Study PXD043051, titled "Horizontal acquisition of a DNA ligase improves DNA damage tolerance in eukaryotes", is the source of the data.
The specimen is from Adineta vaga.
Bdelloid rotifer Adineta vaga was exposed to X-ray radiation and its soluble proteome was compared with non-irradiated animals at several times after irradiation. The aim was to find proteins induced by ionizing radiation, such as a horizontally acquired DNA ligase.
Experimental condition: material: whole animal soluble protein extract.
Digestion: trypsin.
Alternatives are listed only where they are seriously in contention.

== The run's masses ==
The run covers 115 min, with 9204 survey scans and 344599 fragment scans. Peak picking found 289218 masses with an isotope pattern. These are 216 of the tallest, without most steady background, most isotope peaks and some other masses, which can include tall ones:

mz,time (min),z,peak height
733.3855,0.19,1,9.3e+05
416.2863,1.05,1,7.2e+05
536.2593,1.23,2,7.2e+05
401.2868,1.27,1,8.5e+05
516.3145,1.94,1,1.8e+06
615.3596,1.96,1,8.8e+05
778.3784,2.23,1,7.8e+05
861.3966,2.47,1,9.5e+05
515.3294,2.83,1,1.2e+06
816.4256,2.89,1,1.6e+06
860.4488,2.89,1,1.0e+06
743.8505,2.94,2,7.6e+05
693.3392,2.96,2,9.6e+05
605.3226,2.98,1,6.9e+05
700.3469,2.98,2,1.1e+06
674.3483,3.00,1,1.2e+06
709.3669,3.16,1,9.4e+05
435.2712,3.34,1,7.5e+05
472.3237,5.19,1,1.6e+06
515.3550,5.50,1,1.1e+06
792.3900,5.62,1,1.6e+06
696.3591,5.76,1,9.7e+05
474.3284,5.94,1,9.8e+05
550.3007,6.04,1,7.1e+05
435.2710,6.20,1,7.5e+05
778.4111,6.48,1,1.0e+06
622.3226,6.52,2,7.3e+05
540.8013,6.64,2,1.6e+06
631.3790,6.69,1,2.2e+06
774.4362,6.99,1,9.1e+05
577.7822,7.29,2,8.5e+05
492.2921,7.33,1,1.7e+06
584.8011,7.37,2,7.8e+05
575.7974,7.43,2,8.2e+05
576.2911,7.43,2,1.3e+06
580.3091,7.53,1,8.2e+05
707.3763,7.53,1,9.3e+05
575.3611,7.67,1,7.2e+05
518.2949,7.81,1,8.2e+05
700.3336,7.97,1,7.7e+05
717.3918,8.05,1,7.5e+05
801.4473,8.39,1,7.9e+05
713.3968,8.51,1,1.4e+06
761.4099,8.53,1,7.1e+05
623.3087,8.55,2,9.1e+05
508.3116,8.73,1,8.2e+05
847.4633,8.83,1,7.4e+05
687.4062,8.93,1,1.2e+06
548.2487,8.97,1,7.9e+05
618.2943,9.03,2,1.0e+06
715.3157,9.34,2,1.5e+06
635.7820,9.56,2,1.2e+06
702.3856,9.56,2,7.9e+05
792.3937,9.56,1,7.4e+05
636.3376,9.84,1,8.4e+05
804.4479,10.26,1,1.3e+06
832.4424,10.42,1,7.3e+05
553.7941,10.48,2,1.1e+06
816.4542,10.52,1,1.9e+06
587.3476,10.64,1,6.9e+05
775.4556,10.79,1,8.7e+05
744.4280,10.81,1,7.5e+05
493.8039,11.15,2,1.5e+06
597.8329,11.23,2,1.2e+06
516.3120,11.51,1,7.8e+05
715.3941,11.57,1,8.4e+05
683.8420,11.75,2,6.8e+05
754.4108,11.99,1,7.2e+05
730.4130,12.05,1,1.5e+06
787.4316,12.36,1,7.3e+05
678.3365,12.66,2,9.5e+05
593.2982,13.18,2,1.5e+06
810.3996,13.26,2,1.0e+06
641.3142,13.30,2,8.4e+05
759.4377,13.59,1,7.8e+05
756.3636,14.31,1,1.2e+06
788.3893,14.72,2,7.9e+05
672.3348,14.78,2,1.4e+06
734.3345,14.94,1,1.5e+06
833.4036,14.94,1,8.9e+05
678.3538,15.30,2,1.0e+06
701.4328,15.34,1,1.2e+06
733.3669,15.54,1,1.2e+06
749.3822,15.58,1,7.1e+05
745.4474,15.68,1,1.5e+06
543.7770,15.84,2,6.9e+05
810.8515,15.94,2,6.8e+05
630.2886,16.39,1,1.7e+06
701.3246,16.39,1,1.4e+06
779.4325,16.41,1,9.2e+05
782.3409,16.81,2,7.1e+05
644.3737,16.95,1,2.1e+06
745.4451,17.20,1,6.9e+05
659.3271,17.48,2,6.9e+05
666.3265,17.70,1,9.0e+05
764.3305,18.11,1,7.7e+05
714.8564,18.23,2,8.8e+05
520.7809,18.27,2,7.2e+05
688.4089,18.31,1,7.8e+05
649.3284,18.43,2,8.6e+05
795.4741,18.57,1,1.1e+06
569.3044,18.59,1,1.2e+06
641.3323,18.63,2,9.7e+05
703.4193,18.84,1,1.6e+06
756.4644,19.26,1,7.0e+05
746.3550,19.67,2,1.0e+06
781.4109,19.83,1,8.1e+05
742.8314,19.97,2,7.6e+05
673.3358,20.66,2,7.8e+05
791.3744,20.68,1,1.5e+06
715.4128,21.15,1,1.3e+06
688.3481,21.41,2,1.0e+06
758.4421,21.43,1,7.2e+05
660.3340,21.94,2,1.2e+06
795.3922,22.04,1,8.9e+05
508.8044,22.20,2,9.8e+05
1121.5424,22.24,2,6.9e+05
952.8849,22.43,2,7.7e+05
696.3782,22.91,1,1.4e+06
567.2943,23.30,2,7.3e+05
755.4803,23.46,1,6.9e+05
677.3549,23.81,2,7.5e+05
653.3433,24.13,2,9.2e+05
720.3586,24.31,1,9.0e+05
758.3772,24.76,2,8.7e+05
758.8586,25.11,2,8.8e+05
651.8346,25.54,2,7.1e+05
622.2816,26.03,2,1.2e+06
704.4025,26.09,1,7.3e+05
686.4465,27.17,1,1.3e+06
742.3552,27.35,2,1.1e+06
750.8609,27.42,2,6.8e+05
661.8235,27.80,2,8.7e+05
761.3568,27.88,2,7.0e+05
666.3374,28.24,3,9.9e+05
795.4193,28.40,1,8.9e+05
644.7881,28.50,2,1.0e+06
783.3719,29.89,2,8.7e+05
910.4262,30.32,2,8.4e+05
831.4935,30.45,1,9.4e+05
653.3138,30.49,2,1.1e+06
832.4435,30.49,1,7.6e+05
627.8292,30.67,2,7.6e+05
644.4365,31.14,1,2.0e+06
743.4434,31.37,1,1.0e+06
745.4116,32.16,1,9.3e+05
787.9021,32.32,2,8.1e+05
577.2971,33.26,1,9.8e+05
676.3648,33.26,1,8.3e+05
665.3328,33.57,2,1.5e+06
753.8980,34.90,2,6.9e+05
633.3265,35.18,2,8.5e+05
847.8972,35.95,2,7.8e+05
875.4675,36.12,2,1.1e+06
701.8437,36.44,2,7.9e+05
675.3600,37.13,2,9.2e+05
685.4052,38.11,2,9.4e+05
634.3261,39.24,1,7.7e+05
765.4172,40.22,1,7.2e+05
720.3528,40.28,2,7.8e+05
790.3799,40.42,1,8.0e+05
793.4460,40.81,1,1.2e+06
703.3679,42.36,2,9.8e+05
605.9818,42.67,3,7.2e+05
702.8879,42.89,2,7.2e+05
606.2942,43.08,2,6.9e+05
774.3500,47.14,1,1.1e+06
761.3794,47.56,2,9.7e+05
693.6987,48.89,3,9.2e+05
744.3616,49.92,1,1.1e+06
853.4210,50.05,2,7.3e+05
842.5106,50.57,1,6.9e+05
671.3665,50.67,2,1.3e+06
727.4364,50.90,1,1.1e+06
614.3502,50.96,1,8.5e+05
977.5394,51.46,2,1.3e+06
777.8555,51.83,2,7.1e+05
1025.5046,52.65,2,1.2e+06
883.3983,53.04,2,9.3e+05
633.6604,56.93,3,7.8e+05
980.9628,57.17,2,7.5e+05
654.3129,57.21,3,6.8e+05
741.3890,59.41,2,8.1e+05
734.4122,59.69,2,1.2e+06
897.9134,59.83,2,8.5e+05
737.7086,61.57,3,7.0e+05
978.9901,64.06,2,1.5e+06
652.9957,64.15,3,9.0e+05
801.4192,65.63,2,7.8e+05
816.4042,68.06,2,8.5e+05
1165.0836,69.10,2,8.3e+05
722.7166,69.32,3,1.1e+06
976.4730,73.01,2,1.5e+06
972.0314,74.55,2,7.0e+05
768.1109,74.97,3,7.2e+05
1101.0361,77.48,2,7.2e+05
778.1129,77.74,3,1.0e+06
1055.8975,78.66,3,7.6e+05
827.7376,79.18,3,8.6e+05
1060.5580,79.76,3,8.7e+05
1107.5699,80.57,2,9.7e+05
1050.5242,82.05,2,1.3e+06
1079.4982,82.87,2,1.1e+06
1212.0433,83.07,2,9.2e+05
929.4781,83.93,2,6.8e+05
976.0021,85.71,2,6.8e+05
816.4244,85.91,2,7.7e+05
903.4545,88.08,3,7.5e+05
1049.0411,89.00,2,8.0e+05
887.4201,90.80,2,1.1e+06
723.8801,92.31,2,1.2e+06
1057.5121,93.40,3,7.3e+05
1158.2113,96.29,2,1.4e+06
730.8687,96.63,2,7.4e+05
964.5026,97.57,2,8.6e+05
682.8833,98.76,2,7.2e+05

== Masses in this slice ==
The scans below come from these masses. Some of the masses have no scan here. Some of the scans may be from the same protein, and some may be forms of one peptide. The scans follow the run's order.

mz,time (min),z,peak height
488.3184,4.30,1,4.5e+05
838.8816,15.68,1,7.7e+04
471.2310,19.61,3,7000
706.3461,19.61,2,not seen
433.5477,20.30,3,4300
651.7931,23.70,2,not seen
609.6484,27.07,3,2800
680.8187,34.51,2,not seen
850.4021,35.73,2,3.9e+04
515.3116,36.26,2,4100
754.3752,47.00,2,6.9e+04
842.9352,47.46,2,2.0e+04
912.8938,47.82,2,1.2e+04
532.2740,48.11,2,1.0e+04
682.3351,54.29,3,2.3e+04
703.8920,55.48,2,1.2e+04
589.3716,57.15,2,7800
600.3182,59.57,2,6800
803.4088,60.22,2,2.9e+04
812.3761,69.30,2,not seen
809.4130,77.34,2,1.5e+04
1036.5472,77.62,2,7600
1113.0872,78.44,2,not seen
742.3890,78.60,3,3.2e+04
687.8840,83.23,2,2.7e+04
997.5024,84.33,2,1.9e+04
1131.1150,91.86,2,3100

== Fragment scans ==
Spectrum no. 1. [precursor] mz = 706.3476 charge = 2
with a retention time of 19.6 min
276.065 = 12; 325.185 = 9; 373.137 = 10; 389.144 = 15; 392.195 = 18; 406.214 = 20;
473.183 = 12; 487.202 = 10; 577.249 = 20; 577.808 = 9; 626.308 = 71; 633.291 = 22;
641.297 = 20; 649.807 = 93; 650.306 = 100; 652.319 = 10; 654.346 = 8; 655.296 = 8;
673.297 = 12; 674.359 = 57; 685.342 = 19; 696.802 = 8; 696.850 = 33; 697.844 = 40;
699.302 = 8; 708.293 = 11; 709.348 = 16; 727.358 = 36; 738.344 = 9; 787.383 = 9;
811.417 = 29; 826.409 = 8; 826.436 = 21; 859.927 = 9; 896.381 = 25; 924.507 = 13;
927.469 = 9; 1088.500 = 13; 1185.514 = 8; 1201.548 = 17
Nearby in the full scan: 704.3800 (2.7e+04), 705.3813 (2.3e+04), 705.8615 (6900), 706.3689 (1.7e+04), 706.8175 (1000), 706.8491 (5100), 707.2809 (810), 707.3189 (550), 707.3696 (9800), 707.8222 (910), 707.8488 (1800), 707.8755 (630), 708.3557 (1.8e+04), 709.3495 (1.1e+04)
Fragment annotation: y11++ isotope at 650.31, y11++ at 649.81, y5 at 626.31, precursor-NH3++ at 697.84, y6 at 727.36, b11++ at 633.29, y7 at 826.44, y11-NH3++ at 641.30, b6 at 685.34, y3 at 392.20, y10 at 1201.55, y6-H2O at 709.35, int PNC[Carbamidomethyl]TVT at 673.30, int PNC[Carbamidomethyl]T at 473.18, b3 at 325.19, y8 at 927.47
Peptide: IPNC[Carbamidomethyl]TVTPHMNK (0.99)
From: a variant or close relative of NEDD8-activating enzyme E1 catalytic subunit (XAT740_LOCUS14110, A0A814I2B3, Adineta ricciae)

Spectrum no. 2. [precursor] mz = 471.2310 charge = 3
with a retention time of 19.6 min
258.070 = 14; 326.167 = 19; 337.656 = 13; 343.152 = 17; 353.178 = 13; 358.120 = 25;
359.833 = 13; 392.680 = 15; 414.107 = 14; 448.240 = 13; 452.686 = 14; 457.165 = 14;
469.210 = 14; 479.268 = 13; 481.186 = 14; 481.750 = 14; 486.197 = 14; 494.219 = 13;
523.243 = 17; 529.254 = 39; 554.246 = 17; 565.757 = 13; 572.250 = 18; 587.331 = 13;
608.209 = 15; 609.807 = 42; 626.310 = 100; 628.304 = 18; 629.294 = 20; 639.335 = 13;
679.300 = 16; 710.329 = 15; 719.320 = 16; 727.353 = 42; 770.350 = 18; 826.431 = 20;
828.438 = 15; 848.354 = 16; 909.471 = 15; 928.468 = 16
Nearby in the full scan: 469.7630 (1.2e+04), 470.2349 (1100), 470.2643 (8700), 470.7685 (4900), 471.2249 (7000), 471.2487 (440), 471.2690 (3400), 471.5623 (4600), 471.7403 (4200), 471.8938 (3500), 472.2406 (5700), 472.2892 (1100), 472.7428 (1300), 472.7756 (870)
The same neutral mass as scan 1, in a different charge state and at about the same time. Recurring here: scan 1's y5, y6 and y7.
Fragment annotation: y5 at 626.31, y6 at 727.35, y4 at 529.25, y7 at 826.43, int PNC[Carbamidomethyl]TV at 572.25, y8-H2O at 909.47, y6-NH3 at 710.33
Peptide: IPNC[Carbamidomethyl]TVTPHMNK (0.90)
From: a variant or close relative of NEDD8-activating enzyme E1 catalytic subunit (XAT740_LOCUS14110, A0A814I2B3, Adineta ricciae)

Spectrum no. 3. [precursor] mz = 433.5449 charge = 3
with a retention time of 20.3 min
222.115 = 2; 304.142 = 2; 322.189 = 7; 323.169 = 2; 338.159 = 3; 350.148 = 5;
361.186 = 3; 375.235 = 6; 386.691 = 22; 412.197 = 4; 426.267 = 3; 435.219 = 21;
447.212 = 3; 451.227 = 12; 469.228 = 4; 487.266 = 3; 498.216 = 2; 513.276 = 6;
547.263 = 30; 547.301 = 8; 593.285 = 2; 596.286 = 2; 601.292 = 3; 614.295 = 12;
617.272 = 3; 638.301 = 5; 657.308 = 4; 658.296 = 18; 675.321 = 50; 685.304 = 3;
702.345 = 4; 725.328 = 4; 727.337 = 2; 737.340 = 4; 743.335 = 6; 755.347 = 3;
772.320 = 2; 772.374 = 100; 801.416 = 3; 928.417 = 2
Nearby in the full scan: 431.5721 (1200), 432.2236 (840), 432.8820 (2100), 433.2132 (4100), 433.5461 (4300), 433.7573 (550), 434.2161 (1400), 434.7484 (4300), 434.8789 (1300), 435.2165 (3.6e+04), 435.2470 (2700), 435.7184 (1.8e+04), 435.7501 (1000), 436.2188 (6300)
Fragment annotation: no assignments
Peptide: no reliable match

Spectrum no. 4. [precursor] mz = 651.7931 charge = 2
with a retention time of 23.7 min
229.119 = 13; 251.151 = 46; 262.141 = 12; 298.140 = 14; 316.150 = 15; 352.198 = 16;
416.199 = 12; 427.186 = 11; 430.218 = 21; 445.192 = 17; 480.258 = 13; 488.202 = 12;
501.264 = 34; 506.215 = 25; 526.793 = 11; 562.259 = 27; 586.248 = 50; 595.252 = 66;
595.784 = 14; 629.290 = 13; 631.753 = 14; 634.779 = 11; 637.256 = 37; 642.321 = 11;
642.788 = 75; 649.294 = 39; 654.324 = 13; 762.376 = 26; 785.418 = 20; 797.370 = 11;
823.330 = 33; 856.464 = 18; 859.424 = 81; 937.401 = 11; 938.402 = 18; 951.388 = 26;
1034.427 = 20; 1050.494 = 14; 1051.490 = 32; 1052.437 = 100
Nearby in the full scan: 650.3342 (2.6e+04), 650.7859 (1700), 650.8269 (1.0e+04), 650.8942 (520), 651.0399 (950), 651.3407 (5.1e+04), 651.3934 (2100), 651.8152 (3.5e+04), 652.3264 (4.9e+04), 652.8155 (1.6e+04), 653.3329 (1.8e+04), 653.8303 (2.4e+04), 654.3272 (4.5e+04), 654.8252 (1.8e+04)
Fragment annotation: y8 at 1052.44, precursor-H2O++ at 642.79, y9++ at 595.25, y9-H2O++ at 586.25, b2 at 251.15, y5 at 637.26, y6 at 823.33, y7 at 951.39, y4 at 506.22, y8-H2O at 1034.43, b3 at 352.20, b4 at 480.26, y4-H2O at 488.20, y2 at 262.14, b6 at 797.37
Peptide: LHTQWMEDDK (0.99)
From: NEDD8-activating enzyme E1 catalytic subunit (XAT740_LOCUS14110, A0A814I2B3, Adineta ricciae)

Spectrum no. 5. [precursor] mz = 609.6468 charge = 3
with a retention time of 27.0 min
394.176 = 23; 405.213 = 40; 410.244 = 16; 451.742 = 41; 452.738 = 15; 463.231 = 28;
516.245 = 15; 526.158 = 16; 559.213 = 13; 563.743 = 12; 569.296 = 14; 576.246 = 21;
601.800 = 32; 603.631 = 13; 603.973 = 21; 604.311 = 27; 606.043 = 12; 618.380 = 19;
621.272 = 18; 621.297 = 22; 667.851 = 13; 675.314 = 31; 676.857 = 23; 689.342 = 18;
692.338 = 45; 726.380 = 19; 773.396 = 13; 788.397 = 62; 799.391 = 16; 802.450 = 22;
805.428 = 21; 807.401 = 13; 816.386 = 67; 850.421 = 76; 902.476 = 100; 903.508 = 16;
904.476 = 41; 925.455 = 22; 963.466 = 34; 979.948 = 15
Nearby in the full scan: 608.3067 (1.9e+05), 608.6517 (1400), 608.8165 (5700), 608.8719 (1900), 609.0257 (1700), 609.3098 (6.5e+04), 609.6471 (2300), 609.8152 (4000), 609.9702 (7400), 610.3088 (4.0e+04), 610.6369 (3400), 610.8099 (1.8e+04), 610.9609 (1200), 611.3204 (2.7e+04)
Fragment annotation: y8 at 902.48, b7 at 788.40, y6 at 692.34, y8++ at 451.74, b6 at 675.31, b8++ at 463.23, precursor-NH3+++ isotope at 604.31, y3 at 394.18, b8 at 925.46, y5 at 621.30, b5 at 576.25, y7 at 805.43, precursor-NH3+++ at 603.97, y13++ at 726.38, b5-NH3 at 559.21, b12++ at 667.85
Peptide: KSC[Carbamidomethyl]AEVIHPLAQVC[Carbamidomethyl]SK (0.99)
From: Uncharacterized protein (EDS130_LOCUS32844, A0A815GTU4, Adineta ricciae)

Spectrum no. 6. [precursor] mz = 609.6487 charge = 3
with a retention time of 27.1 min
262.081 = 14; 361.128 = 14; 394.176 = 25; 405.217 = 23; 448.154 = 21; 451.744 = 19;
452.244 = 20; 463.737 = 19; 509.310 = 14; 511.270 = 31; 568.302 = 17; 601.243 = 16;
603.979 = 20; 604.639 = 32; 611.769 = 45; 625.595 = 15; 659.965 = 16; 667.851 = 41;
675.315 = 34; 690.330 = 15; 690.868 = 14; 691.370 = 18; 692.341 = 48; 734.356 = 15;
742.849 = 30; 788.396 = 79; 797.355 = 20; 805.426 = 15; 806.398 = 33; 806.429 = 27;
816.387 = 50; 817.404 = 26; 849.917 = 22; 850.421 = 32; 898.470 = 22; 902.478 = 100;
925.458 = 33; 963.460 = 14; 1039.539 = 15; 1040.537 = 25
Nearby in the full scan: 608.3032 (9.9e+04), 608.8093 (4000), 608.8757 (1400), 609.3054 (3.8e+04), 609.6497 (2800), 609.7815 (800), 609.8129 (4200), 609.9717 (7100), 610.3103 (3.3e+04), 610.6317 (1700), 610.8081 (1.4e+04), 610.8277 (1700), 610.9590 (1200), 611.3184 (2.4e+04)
Same precursor as scan 5 and at about the same time. Recurring here: that scan's b7, b8, b12++, y3, y6, y7, y8 and y8++.
Fragment annotation: y8 at 902.48, b7 at 788.40, y6 at 692.34, b12++ at 667.85, b6 at 675.32, b8 at 925.46, y14++ at 806.40, y15++ isotope at 850.42, y9-H2O++ at 511.27, y3 at 394.18, y15++ at 849.92, int SC[Carbamidomethyl]AE at 448.15, y8++ isotope at 452.24, precursor-NH3+++ at 603.98, y8++ at 451.74, y12++ isotope at 691.37, b10++ at 568.30, y9 at 1039.54, y7 at 805.43, y12++ at 690.87, int PLAQV at 509.31
Peptide: KSC[Carbamidomethyl]AEVIHPLAQVC[Carbamidomethyl]SK (0.99)
From: Uncharacterized protein (EDS130_LOCUS32844, A0A815GTU4, Adineta ricciae)

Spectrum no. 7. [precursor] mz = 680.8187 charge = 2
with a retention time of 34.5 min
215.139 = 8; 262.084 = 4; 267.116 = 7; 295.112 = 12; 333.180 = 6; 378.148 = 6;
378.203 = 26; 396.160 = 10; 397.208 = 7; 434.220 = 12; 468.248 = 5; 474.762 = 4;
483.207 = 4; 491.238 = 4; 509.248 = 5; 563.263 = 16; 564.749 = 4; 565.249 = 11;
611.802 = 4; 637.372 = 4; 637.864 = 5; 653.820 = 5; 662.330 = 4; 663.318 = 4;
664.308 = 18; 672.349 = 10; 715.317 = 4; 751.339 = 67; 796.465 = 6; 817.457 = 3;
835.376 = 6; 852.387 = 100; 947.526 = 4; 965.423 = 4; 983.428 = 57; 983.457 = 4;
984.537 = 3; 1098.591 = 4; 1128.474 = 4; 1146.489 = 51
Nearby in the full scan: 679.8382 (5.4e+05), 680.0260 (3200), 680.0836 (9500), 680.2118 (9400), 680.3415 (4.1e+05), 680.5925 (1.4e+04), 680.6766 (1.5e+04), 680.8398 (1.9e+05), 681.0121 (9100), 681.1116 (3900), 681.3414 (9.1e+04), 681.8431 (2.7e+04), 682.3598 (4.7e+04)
Fragment annotation: y7 at 852.39, y6 at 751.34, y8 at 983.43, y9 at 1146.49, b3 at 378.20, y5 at 664.31, y4 at 563.26, y3 at 434.22, int YM at 295.11, int YMT at 396.16, b2 at 215.14, int YM-CO at 267.12, int YMT-H2O at 378.15, b4 at 509.25, y9-H2O++ at 564.75, y9-H2O at 1128.47, y8-H2O at 965.42, y8-H2O++ at 483.21
Peptide: TLYMTSTEQMR (0.99)
From: NEDD8-activating enzyme E1 catalytic subunit (XAT740_LOCUS14110, A0A814I2B3, Adineta ricciae)

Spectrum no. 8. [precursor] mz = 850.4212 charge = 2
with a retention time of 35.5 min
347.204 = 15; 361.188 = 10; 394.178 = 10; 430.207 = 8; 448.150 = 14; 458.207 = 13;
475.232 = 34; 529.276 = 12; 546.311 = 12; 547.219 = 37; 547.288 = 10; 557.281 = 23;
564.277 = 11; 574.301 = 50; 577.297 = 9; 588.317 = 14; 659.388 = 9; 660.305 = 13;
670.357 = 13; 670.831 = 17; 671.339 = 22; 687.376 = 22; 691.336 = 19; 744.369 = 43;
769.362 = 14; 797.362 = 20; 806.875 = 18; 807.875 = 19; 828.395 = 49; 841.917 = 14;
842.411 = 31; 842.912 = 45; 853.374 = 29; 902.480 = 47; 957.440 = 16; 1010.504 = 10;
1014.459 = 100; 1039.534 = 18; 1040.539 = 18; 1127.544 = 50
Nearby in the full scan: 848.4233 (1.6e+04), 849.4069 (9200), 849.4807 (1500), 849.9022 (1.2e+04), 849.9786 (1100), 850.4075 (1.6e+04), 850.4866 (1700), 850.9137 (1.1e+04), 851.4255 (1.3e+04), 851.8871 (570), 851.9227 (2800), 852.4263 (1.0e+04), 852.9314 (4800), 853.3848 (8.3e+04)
Fragment annotation: y8 at 902.48, b5 at 547.22, y4-H2O at 475.23, b7 at 797.36, y9 isotope at 1040.54, y9 at 1039.53, b4 at 448.15, a7 at 769.36, b6 at 660.31, y3 at 394.18
Peptide: SC[Carbamidomethyl]AEVIHPLAQVC[Carbamidomethyl]SK selected as M+1 (0.80)
From: Uncharacterized protein (EDS130_LOCUS32844, A0A815GTU4, Adineta ricciae), if the peptide is right

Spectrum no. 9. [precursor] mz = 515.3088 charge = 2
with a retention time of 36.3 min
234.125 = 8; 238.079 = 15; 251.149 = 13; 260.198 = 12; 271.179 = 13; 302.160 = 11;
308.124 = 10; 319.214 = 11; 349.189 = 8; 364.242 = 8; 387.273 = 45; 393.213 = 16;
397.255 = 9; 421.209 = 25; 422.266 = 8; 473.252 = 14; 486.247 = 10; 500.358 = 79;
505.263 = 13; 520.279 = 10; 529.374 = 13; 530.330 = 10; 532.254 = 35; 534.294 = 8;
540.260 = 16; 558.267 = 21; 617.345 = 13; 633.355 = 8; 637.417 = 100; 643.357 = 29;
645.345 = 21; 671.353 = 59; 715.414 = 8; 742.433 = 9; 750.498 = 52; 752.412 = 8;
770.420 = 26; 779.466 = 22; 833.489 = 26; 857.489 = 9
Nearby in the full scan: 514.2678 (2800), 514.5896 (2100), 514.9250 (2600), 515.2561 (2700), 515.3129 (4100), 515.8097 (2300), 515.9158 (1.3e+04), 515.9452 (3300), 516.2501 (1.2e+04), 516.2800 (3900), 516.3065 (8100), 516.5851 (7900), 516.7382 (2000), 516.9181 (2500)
Fragment annotation: b6 at 671.35, a6 at 643.36, b7 at 770.42, int LSYG at 421.21, y7 at 779.47, b5 at 558.27, b5-H2O at 540.26, y5 at 529.37, b2 at 251.15, y2 at 260.20, int SYG at 308.12, b7-H2O at 752.41
Peptide: HLSYGLVLK (0.99)
From: NEDD8-activating enzyme E1 catalytic subunit (XAT740_LOCUS14110, A0A814I2B3, Adineta ricciae)

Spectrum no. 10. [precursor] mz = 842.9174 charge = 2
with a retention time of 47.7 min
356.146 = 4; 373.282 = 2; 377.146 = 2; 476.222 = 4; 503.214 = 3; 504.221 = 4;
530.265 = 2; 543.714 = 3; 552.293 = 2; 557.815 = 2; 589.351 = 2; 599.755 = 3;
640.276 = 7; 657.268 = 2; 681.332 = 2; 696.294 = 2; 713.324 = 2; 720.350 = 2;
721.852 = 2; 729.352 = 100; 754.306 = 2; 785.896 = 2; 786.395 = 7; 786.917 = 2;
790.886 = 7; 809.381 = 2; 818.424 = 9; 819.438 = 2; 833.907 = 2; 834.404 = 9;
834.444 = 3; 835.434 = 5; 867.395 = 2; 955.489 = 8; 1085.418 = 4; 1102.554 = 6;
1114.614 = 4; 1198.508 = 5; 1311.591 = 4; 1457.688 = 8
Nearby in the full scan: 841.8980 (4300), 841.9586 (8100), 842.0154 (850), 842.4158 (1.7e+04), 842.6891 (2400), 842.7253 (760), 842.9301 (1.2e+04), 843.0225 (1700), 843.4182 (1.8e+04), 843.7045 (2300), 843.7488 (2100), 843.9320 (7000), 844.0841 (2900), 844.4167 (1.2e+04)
Fragment annotation: y12++ at 729.35, precursor-NH3++ at 834.40, y7 at 818.42, y8 at 955.49, y12 at 1457.69, int PEEFH at 640.28, y9 at 1102.55, int PEE at 356.15, int PEEF at 503.21, y3 at 373.28, y12-H2O++ at 720.35, y5 at 589.35, b7 at 867.40, b12++ at 713.32, precursor-H2O++ at 833.91, y13++ at 785.90
Peptide: NIPEEFHNDSELLK (0.99)
From: a variant or close relative of NEDD8-activating enzyme E1 catalytic subunit (XAT740_LOCUS14110, A0A814I2B3, Adineta ricciae)

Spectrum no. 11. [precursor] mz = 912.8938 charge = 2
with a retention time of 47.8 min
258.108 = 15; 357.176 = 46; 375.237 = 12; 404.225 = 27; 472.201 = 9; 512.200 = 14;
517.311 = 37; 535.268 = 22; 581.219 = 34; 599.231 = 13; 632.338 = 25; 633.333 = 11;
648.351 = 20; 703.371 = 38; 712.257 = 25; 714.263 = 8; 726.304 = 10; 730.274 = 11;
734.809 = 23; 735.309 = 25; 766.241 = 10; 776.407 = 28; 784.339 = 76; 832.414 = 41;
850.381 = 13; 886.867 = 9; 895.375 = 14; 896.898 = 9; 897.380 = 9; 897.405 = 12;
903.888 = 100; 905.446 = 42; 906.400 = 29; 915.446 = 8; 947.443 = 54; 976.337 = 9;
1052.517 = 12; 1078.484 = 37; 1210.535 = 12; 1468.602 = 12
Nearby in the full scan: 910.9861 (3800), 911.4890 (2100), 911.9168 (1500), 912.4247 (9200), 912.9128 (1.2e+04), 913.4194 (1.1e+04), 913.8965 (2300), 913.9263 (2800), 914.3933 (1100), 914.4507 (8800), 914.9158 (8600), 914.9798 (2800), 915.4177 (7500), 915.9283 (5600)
Fragment annotation: no assignments
Peptide: unidentified

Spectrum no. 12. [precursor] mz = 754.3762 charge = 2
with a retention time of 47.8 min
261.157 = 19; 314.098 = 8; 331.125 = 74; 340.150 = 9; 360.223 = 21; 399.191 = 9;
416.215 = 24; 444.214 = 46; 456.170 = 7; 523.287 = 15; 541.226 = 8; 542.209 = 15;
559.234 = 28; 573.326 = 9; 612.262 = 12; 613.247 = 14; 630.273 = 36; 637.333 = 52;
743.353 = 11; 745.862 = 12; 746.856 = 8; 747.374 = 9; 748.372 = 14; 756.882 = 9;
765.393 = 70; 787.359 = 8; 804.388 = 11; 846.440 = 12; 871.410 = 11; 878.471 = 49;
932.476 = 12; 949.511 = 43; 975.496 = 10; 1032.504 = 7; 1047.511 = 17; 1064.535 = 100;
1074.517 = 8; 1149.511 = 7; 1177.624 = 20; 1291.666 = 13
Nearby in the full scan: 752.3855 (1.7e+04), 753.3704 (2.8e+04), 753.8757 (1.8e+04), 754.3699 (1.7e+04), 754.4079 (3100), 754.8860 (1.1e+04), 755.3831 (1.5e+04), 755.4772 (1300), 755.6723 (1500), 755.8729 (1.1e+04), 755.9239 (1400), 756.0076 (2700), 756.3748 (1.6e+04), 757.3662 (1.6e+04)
Fragment annotation: y9 at 1064.54, b3 at 331.13, y6 at 765.39, y5 at 637.33, y7 at 878.47, b4 at 444.21, y8 at 949.51, b6 at 630.27, b5 at 559.23, a4 at 416.22, y3 at 360.22, y10 at 1177.62, y2 at 261.16, y9-NH3 at 1047.51, y4 at 523.29, b5-NH3 at 542.21, y6-NH3 at 748.37, b6-NH3 at 613.25, y11 at 1291.67, precursor-NH3++ at 745.86, b6-H2O at 612.26, y8-NH3 at 932.48, b7 at 743.35, b8 at 871.41, b3-NH3 at 314.10, b5-H2O at 541.23
Peptide: SENIDALQNYVNK (0.99)
From: Cap-specific mRNA (nucleoside-2'-O-)-methyltransferase 1 (JYZ213_LOCUS3147, A0A813Q5N2, Adineta steineri)

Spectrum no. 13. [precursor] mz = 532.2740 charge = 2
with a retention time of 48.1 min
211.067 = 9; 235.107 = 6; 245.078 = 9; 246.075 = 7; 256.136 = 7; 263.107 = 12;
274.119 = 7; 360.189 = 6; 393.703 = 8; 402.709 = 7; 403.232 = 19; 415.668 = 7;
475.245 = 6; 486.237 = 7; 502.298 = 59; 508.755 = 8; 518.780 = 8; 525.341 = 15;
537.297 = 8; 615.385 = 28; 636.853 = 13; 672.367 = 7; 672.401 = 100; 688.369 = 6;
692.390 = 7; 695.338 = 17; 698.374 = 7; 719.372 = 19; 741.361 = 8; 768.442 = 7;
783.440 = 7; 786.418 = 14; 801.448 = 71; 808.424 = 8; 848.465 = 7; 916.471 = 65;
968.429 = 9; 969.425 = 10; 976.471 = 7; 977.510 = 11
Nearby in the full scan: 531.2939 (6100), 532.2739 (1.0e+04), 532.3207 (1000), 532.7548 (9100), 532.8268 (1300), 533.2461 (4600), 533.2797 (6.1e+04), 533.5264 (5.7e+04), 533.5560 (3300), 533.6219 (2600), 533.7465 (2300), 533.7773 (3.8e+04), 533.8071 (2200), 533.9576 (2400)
Fragment annotation: y6 at 672.40, y7 at 801.45, y8 at 916.47, y4 at 502.30, y5 at 615.39, y3 at 403.23, b2 at 263.11, int DE at 245.08, y7-H2O at 783.44, a2 at 235.11
Peptide: FDEGIVLDR (0.99)
From: NEDD8-activating enzyme E1 catalytic subunit (XAT740_LOCUS14110, A0A814I2B3, Adineta ricciae)

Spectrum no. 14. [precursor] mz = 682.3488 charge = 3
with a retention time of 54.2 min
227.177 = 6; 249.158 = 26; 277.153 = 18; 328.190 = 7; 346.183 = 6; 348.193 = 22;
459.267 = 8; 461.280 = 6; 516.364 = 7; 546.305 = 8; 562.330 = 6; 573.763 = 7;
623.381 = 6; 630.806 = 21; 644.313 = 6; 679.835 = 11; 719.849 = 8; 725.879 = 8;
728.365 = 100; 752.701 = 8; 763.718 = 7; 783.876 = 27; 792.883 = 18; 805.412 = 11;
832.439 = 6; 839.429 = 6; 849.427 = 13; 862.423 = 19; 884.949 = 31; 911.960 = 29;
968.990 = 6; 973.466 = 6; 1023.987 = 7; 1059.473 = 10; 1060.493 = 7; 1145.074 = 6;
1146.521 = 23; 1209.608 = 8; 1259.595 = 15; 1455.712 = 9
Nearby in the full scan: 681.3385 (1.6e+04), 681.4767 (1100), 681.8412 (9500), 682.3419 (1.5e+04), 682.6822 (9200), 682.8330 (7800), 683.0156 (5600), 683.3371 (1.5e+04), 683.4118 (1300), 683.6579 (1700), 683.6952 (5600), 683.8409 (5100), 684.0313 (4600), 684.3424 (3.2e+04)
Fragment annotation: no assignments
Peptide: unknown

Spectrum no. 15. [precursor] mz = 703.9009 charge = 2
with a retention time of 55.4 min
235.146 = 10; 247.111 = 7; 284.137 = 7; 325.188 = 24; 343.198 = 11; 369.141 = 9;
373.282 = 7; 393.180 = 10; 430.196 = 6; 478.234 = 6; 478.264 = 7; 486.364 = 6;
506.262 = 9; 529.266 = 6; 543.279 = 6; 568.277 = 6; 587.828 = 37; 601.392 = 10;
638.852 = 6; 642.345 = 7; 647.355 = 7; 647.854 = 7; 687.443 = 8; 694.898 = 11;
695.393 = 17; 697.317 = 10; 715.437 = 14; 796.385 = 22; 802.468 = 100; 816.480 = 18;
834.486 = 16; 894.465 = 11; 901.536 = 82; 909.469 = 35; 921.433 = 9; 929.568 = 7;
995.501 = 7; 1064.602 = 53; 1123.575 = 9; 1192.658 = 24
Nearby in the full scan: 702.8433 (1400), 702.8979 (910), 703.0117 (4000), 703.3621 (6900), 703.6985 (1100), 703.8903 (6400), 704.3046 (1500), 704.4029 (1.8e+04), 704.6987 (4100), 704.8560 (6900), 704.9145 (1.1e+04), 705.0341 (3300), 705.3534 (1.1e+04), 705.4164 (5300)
Fragment annotation: y7 at 802.47, y8 at 901.54, y9 at 1064.60, y10-H2O++ at 587.83, y10 at 1192.66, b3-H2O at 325.19, precursor-H2O++ isotope at 695.39, y6 at 715.44, b3 at 343.20, precursor-H2O++ at 694.90, int TQY at 393.18, y5 at 601.39, b4 at 506.26, b8 at 921.43, a4 at 478.26, y11++ isotope at 647.85, y11++ at 647.36, y3 at 373.28, y4 at 486.36, int QYVS at 478.23, int SNDL at 430.20
Peptide: LTQYVSNDLILK (0.99)
From: Uncharacterized protein (EDS130_LOCUS32844, A0A815GTU4, Adineta ricciae)
Further peaks fit a co-eluting peptide: EAADIIVEEYTR [z=2] - y4 at 568.28, y5 at 697.32, y6 at 796.39, y7 at 909.47

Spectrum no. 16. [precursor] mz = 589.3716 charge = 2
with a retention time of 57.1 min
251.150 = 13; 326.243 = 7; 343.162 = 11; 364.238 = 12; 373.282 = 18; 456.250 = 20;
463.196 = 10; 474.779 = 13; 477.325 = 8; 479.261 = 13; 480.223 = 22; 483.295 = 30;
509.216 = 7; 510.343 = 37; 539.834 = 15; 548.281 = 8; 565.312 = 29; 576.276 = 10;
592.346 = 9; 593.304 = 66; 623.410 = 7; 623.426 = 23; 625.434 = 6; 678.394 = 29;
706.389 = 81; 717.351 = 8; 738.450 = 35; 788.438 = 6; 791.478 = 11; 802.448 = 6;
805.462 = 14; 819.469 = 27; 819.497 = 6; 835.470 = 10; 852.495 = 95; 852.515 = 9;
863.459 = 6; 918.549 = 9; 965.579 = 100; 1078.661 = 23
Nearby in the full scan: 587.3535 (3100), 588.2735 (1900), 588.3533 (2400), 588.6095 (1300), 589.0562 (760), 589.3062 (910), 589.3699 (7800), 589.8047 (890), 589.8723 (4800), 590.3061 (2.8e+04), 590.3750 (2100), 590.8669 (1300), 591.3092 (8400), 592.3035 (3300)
Fragment annotation: y8 at 965.58, y7 at 852.50, y4 at 510.34, y6 at 738.45, y8++ at 483.30, y9 at 1078.66, y5 at 623.43, int NDIH at 480.22, y3 at 373.28, y9++ at 539.83, b7 at 805.46, y8-NH3++ at 474.78, int DIHL at 479.26, int IH at 251.15, int LND at 343.16, y7-NH3 at 835.47, b8 at 918.55, b3 at 326.24, b7-NH3 at 788.44
Peptide: VLLNDIHLLK (0.99)
From: NEDD8-activating enzyme E1 catalytic subunit (XAT740_LOCUS14110, A0A814I2B3, Adineta ricciae)

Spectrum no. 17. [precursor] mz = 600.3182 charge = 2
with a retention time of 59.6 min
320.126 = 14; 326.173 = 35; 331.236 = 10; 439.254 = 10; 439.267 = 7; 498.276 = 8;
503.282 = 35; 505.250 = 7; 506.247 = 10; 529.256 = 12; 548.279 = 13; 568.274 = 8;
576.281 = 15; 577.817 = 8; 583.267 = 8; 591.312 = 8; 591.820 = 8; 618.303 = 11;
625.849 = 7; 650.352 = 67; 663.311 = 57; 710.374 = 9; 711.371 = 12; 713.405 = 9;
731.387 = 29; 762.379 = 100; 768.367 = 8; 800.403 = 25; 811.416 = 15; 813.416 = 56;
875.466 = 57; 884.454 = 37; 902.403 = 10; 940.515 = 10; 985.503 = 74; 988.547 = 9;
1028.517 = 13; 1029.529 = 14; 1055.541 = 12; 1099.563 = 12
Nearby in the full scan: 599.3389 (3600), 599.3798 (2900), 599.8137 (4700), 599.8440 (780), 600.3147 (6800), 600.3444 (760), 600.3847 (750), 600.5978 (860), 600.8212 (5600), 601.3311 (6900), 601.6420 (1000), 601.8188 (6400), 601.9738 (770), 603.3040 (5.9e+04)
Fragment annotation: y9 at 985.50, y6 at 650.35, y7 at 813.42, y8 at 884.45, y5 at 503.28, int FGD at 320.13, y3 at 331.24, precursor-H2O++ at 591.31
Peptide: TITAYFGDLAK (0.98)
From: a variant or close relative of NEDD8-activating enzyme E1 catalytic subunit (XAT740_LOCUS14110, A0A814I2B3, Adineta ricciae)
Further peaks fit a co-eluting peptide: DPLIVSAGWDK [z=2] - b3 at 326.17, b4 at 439.25, y5 at 576.28, y6 at 663.31, y7 at 762.38, y8 at 875.47, y9 at 988.55

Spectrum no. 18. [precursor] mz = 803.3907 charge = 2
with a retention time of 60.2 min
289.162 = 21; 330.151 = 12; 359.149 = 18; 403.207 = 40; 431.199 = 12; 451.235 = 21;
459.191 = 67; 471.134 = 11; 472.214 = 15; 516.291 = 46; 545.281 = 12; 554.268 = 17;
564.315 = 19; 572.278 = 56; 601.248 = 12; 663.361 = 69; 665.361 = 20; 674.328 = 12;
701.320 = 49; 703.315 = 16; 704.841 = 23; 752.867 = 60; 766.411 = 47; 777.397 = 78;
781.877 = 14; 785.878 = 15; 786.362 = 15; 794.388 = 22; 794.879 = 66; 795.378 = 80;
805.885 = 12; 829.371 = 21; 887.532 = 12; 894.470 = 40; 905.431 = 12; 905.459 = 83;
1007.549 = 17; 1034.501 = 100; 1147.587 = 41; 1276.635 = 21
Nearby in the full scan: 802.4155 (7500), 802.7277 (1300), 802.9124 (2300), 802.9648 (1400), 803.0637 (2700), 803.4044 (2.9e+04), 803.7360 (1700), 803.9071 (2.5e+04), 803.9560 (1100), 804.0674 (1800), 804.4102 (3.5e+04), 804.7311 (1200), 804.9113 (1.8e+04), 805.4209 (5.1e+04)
Fragment annotation: y8 at 1034.50, y7 at 905.46, precursor-NH3++ isotope at 795.38, y6 at 777.40, y5 at 663.36, b4 at 459.19, precursor-NH3++ at 794.88, y12++ at 752.87, b5 at 572.28, b6 at 701.32, y4 at 516.29, y9 at 1147.59, y3 at 403.21, precursor-H2O++ at 794.39, b7 at 829.37, y10 at 1276.64, y2 at 289.16, b5-H2O at 554.27, b3 at 330.15, a4 at 431.20
Peptide: TPMELEQNFLNNR (0.99)
From: NEDD8-activating enzyme E1 catalytic subunit (XAT740_LOCUS14110, A0A814I2B3, Adineta ricciae)

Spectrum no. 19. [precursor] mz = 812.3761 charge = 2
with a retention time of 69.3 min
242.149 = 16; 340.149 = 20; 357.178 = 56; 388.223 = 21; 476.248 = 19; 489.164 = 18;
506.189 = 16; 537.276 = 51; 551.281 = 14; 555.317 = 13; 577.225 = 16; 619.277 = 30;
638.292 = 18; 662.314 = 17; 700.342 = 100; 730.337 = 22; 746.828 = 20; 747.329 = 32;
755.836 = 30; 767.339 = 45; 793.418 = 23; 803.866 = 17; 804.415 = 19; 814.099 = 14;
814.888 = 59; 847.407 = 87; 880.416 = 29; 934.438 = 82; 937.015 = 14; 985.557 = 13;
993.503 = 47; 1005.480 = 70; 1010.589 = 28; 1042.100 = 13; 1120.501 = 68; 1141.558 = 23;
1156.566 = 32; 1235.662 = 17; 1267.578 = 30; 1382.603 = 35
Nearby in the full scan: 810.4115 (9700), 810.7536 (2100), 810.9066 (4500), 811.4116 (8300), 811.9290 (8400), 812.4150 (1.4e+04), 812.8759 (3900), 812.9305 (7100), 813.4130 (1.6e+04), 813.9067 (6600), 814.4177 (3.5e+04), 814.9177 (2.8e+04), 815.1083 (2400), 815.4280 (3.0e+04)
Fragment annotation: no assignments
Peptide: unassigned

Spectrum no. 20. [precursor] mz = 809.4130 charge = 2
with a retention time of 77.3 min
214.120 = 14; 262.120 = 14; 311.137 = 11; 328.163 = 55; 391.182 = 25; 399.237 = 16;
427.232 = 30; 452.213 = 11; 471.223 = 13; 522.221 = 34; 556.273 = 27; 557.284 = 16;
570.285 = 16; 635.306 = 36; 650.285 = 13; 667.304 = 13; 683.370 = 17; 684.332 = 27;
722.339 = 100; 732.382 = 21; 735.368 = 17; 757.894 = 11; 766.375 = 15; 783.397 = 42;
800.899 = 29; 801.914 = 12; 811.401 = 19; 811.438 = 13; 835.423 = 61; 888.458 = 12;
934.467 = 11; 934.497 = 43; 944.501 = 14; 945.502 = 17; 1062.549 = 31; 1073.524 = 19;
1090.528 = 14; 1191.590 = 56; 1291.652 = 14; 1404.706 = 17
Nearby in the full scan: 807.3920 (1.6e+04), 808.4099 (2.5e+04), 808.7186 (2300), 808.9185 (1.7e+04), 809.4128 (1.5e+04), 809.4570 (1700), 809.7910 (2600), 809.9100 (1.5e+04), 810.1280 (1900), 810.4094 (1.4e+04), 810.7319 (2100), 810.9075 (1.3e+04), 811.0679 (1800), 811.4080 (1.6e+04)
Fragment annotation: no assignments
Peptide: none found

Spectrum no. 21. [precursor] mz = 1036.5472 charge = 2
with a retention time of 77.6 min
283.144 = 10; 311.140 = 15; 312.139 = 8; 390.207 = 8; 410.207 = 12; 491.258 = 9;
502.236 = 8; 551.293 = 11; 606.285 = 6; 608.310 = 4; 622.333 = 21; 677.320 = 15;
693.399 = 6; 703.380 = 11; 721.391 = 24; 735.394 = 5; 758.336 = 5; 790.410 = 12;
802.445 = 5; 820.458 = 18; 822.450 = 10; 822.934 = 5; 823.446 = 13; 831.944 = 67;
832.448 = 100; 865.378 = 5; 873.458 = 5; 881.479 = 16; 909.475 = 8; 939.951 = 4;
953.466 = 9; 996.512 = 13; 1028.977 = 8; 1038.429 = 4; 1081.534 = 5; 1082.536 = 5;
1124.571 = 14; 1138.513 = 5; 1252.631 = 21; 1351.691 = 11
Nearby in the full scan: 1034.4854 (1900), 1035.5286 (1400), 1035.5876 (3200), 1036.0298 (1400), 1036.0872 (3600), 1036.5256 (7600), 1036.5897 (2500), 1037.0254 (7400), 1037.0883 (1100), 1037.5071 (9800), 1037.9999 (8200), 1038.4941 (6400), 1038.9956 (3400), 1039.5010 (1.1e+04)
Fragment annotation: y15++ isotope at 832.45, y15++ at 831.94, b6 at 721.39, y5 at 622.33, y11 at 1252.63, b7 at 820.46, y16++ at 881.48, b2 at 311.14, y10 at 1124.57, y9 at 996.51, b3 at 410.21, y4 at 551.29, b6-H2O at 703.38, y12 at 1351.69, y7 at 822.45, a2 at 283.14, y8 at 909.48, a6 at 693.40, b7-H2O at 802.45, y15-H2O++ at 822.93, b5 at 608.31
Peptide: YFVPTIVQQSSSIAFQTR (0.99)
From: Uncharacterized protein (EDS130_LOCUS32844, A0A815GTU4, Adineta ricciae)

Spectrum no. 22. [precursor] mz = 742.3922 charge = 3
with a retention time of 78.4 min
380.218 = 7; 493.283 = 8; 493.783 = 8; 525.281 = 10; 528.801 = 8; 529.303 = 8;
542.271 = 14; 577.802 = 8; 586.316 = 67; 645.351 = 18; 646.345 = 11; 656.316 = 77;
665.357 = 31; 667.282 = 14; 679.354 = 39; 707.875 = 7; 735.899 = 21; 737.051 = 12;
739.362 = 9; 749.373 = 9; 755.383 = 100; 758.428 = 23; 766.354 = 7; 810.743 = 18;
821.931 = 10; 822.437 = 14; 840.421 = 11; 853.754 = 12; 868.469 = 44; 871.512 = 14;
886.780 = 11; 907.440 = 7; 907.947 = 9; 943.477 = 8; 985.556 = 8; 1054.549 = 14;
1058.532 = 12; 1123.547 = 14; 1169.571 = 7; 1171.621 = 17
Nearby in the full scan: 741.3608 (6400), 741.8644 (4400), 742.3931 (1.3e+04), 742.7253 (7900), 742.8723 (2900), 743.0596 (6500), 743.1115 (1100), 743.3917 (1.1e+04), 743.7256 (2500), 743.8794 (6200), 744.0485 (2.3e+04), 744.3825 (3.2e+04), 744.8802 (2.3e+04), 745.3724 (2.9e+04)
Fragment annotation: y6 at 755.38, y5 at 656.32, b11++ at 586.32, y7 at 868.47, b12++ at 679.35, b7 at 758.43, b13++ at 735.90, b6 at 645.35, b11 at 1171.62, y8 at 1054.55, y4 at 542.27, b8 at 871.51, b9++ isotope at 493.78, b11-NH3++ at 577.80, b10++ isotope at 529.30, b9 at 985.56, b10++ at 528.80, b9++ at 493.28, y9 at 1169.57
Peptide: AVVHTHLLNADWLVNYFGR (0.75)

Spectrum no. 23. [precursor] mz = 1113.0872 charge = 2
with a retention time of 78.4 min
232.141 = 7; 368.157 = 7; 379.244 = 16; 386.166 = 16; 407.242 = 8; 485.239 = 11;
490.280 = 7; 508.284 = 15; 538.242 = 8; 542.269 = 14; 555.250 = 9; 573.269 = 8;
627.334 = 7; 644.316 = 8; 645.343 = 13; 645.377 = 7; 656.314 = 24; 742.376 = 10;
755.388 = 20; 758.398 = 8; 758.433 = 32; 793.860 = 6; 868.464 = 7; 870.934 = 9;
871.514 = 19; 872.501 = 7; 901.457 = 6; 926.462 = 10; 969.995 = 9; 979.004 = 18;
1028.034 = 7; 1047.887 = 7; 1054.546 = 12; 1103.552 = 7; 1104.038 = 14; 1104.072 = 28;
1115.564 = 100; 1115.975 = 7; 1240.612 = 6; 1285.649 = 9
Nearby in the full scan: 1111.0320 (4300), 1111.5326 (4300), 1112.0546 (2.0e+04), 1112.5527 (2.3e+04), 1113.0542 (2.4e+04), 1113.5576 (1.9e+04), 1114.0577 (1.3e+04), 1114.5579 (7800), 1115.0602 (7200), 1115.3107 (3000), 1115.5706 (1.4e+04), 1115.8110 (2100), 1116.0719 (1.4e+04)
Fragment annotation: b7 at 758.43, precursor-H2O++ at 1104.07, y5 at 656.31, y6 at 755.39, b8 at 871.51, a4 at 379.24, b5 at 508.28, y4 at 542.27, b6 at 645.34, y8 at 1054.55, y16-NH3++ at 970.00, b4 at 407.24, y17++ at 1028.03, b5-H2O at 490.28, b6-H2O at 627.33, y2 at 232.14, y7 at 868.46, y10 at 1240.61, y15-NH3++ at 901.46
Peptide: AVVHTHLLNADWLVNYFGR (0.75)

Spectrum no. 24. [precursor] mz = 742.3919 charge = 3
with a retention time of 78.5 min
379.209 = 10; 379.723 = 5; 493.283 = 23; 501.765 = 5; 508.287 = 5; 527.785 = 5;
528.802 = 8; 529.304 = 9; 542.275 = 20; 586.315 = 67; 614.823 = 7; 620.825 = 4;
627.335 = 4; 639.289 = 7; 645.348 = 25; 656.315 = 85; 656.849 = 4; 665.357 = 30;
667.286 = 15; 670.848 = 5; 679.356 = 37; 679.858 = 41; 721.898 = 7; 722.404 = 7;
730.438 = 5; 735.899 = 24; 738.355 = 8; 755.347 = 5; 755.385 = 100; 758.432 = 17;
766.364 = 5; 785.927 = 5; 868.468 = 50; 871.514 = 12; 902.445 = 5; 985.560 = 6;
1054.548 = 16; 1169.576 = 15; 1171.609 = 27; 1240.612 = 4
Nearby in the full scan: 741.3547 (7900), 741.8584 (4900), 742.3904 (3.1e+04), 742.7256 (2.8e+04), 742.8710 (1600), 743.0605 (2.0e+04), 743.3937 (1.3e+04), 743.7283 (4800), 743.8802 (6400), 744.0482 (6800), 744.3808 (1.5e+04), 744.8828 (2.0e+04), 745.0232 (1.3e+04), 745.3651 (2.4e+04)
Fragment annotation: y6 at 755.39, y5 at 656.32, b11++ at 586.32, y7 at 868.47, b12++ isotope at 679.86, b12++ at 679.36, b6 at 645.35, b13++ at 735.90, b9++ at 493.28, y4 at 542.28, b7 at 758.43, y8 at 1054.55, y9 at 1169.58, b8 at 871.51, y3 at 379.21, b10++ isotope at 529.30, b10++ at 528.80, y6-NH3 at 738.36, y5-NH3 at 639.29, b9 at 985.56, b12-NH3++ at 670.85, a7 at 730.44, b7++ at 379.72, b5 at 508.29, y10 at 1240.61, b6-H2O at 627.34
Peptide: AVVHTHLLNADWLVNYFGR (0.75)

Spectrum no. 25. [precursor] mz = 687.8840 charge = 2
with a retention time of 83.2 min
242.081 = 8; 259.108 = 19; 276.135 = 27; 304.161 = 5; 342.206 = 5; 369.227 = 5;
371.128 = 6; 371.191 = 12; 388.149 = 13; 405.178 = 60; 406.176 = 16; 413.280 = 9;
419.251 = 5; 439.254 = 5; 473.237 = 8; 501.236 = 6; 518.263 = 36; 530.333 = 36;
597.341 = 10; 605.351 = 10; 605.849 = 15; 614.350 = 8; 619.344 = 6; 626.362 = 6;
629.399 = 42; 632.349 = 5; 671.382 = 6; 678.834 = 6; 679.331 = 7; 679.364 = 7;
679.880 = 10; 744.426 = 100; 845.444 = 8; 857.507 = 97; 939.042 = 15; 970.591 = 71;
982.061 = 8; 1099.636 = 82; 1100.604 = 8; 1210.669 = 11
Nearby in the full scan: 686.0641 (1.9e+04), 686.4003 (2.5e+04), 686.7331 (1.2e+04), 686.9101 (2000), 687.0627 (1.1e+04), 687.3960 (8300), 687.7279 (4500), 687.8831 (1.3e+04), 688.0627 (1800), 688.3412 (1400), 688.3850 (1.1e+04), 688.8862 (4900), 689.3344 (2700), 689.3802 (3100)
Fragment annotation: y6 at 744.43, y7 at 857.51, y9 at 1099.64, y8 at 970.59, b3 at 405.18, y5 at 629.40, b4 at 518.26, b2 at 276.14, b2-NH3 at 259.11, b3-NH3 at 388.15, int QEL at 371.19, y10-NH3 at 1210.67, y10-H2O++ at 605.35, y10++ at 614.35, precursor-NH3++ at 679.36, b4-NH3 at 501.24, y2 at 304.16
Peptide: FQELIDILVER (0.99)
From: NEDD8-activating enzyme E1 catalytic subunit (XAT740_LOCUS14110, A0A814I2B3, Adineta ricciae)

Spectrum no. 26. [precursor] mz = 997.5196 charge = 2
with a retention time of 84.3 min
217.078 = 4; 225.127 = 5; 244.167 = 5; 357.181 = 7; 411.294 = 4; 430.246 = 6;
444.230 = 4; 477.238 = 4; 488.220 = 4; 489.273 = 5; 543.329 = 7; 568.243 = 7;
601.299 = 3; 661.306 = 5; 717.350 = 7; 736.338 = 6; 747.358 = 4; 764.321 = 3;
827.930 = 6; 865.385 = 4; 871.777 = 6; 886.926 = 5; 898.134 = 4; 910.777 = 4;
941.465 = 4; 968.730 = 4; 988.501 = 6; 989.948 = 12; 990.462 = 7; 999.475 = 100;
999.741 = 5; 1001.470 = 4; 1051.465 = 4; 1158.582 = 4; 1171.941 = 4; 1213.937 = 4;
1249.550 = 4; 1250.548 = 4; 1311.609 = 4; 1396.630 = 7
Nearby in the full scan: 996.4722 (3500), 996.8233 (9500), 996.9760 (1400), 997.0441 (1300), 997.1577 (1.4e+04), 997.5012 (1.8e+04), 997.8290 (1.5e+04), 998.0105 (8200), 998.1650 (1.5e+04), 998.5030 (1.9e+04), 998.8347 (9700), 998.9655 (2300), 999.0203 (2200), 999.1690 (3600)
Fragment annotation: b12-H2O++ at 717.35, y4 at 543.33, y13++ at 827.93, y3 at 430.25, b6 at 736.34, precursor-H2O++ at 988.50, y2 at 244.17, b8 at 1051.47, b7 at 865.39, b4 at 477.24
Peptide: LPEHC[Carbamidomethyl]VEWVTSILWPK (0.99)
From: NEDD8-activating enzyme E1 catalytic subunit (XAT740_LOCUS14110, A0A814I2B3, Adineta ricciae)

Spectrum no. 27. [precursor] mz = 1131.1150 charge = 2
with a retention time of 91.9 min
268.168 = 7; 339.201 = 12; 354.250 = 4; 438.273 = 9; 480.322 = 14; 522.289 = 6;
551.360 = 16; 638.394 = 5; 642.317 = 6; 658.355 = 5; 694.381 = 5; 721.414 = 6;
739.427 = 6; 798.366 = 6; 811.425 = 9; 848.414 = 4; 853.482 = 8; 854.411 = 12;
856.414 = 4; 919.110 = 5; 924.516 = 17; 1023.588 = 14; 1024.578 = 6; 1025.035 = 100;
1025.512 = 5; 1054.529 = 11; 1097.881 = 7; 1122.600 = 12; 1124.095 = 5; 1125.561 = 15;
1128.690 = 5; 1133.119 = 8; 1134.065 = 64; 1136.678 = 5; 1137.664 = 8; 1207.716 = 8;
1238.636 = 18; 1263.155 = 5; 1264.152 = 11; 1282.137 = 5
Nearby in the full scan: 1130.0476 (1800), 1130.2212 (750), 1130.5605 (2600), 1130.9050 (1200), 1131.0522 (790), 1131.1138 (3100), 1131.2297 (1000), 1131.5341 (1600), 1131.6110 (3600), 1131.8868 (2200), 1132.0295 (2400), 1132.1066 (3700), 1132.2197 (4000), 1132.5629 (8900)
Fragment annotation: y20++ at 1025.04, y11 at 1238.64, b10 at 924.52, b6 at 551.36, y10 at 1125.56, b5 at 480.32, b11 at 1023.59, int PAVA at 339.20, precursor-NH3++ at 1122.60, y9 at 1054.53, b13 at 1207.72, b9 at 853.48, int PAV at 268.17, b8 at 739.43, b8-H2O at 721.41, y4 at 522.29, b12 at 1136.68, y6 at 694.38, b7 at 638.39
Peptide: VIPAVASTNAVIASVC[Propionamide]ATEVFK (0.70)
From: NEDD8-activating enzyme E1 catalytic subunit (XAT740_LOCUS14110, A0A814I2B3, Adineta ricciae), if the peptide is right

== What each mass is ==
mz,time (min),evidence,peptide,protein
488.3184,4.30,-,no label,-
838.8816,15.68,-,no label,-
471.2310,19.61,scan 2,IPNC[Carbamidomethyl]TVTPHMNK,a variant or close relative of NEDD8-activating enzyme E1 catalytic subunit (A0A814I2B3)
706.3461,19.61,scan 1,IPNC[Carbamidomethyl]TVTPHMNK,a variant or close relative of NEDD8-activating enzyme E1 catalytic subunit (A0A814I2B3)
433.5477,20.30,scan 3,no label,-
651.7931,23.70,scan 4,LHTQWMEDDK,NEDD8-activating enzyme E1 catalytic subunit (A0A814I2B3)
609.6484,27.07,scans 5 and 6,KSC[Carbamidomethyl]AEVIHPLAQVC[Carbamidomethyl]SK,Uncharacterized protein (A0A815GTU4)
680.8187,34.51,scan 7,TLYMTSTEQMR,NEDD8-activating enzyme E1 catalytic subunit (A0A814I2B3)
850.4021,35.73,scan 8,SC[Carbamidomethyl]AEVIHPLAQVC[Carbamidomethyl]SK selected as M+1 (uncertain),"Uncharacterized protein (A0A815GTU4), if the peptide is right"
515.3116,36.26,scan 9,HLSYGLVLK,NEDD8-activating enzyme E1 catalytic subunit (A0A814I2B3)
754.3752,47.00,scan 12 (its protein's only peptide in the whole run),SENIDALQNYVNK,Cap-specific mRNA (nucleoside-2'-O-)-methyltransferase 1 (A0A813Q5N2) (rests on one peptide)
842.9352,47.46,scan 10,NIPEEFHNDSELLK,a variant or close relative of NEDD8-activating enzyme E1 catalytic subunit (A0A814I2B3)
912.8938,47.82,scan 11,no label,-
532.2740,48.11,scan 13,FDEGIVLDR,NEDD8-activating enzyme E1 catalytic subunit (A0A814I2B3)
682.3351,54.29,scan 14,no label,-
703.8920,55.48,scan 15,LTQYVSNDLILK,Uncharacterized protein (A0A815GTU4)
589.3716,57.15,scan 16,VLLNDIHLLK,NEDD8-activating enzyme E1 catalytic subunit (A0A814I2B3)
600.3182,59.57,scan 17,TITAYFGDLAK,a variant or close relative of NEDD8-activating enzyme E1 catalytic subunit (A0A814I2B3)
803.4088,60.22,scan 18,TPMELEQNFLNNR,NEDD8-activating enzyme E1 catalytic subunit (A0A814I2B3)
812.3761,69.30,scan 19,no label,-
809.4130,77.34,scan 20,no label,-
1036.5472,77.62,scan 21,YFVPTIVQQSSSIAFQTR,Uncharacterized protein (A0A815GTU4)
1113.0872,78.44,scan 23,AVVHTHLLNADWLVNYFGR (uncertain),-
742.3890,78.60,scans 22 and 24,AVVHTHLLNADWLVNYFGR (uncertain),-
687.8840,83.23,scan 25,FQELIDILVER,NEDD8-activating enzyme E1 catalytic subunit (A0A814I2B3)
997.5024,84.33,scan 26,LPEHC[Carbamidomethyl]VEWVTSILWPK,NEDD8-activating enzyme E1 catalytic subunit (A0A814I2B3)
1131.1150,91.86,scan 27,VIPAVASTNAVIASVC[Propionamide]ATEVFK (uncertain),"NEDD8-activating enzyme E1 catalytic subunit (A0A814I2B3), if the peptide is right"

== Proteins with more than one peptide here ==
- Scans 1, 2, 4, 7, 9, 10, 13, 16, 17, 18, 25 and 26: 11 peptides of NEDD8-activating enzyme E1 catalytic subunit (XAT740_LOCUS14110, A0A814I2B3, Adineta ricciae) or of its close relatives. Scan 27 may belong here too.
- Scans 5, 6, 15 and 21: 3 peptides of Uncharacterized protein (EDS130_LOCUS32844, A0A815GTU4, Adineta ricciae). These scans cover residues 183-212 and 252-267 of its 783 residues. Scan 8 may belong here too.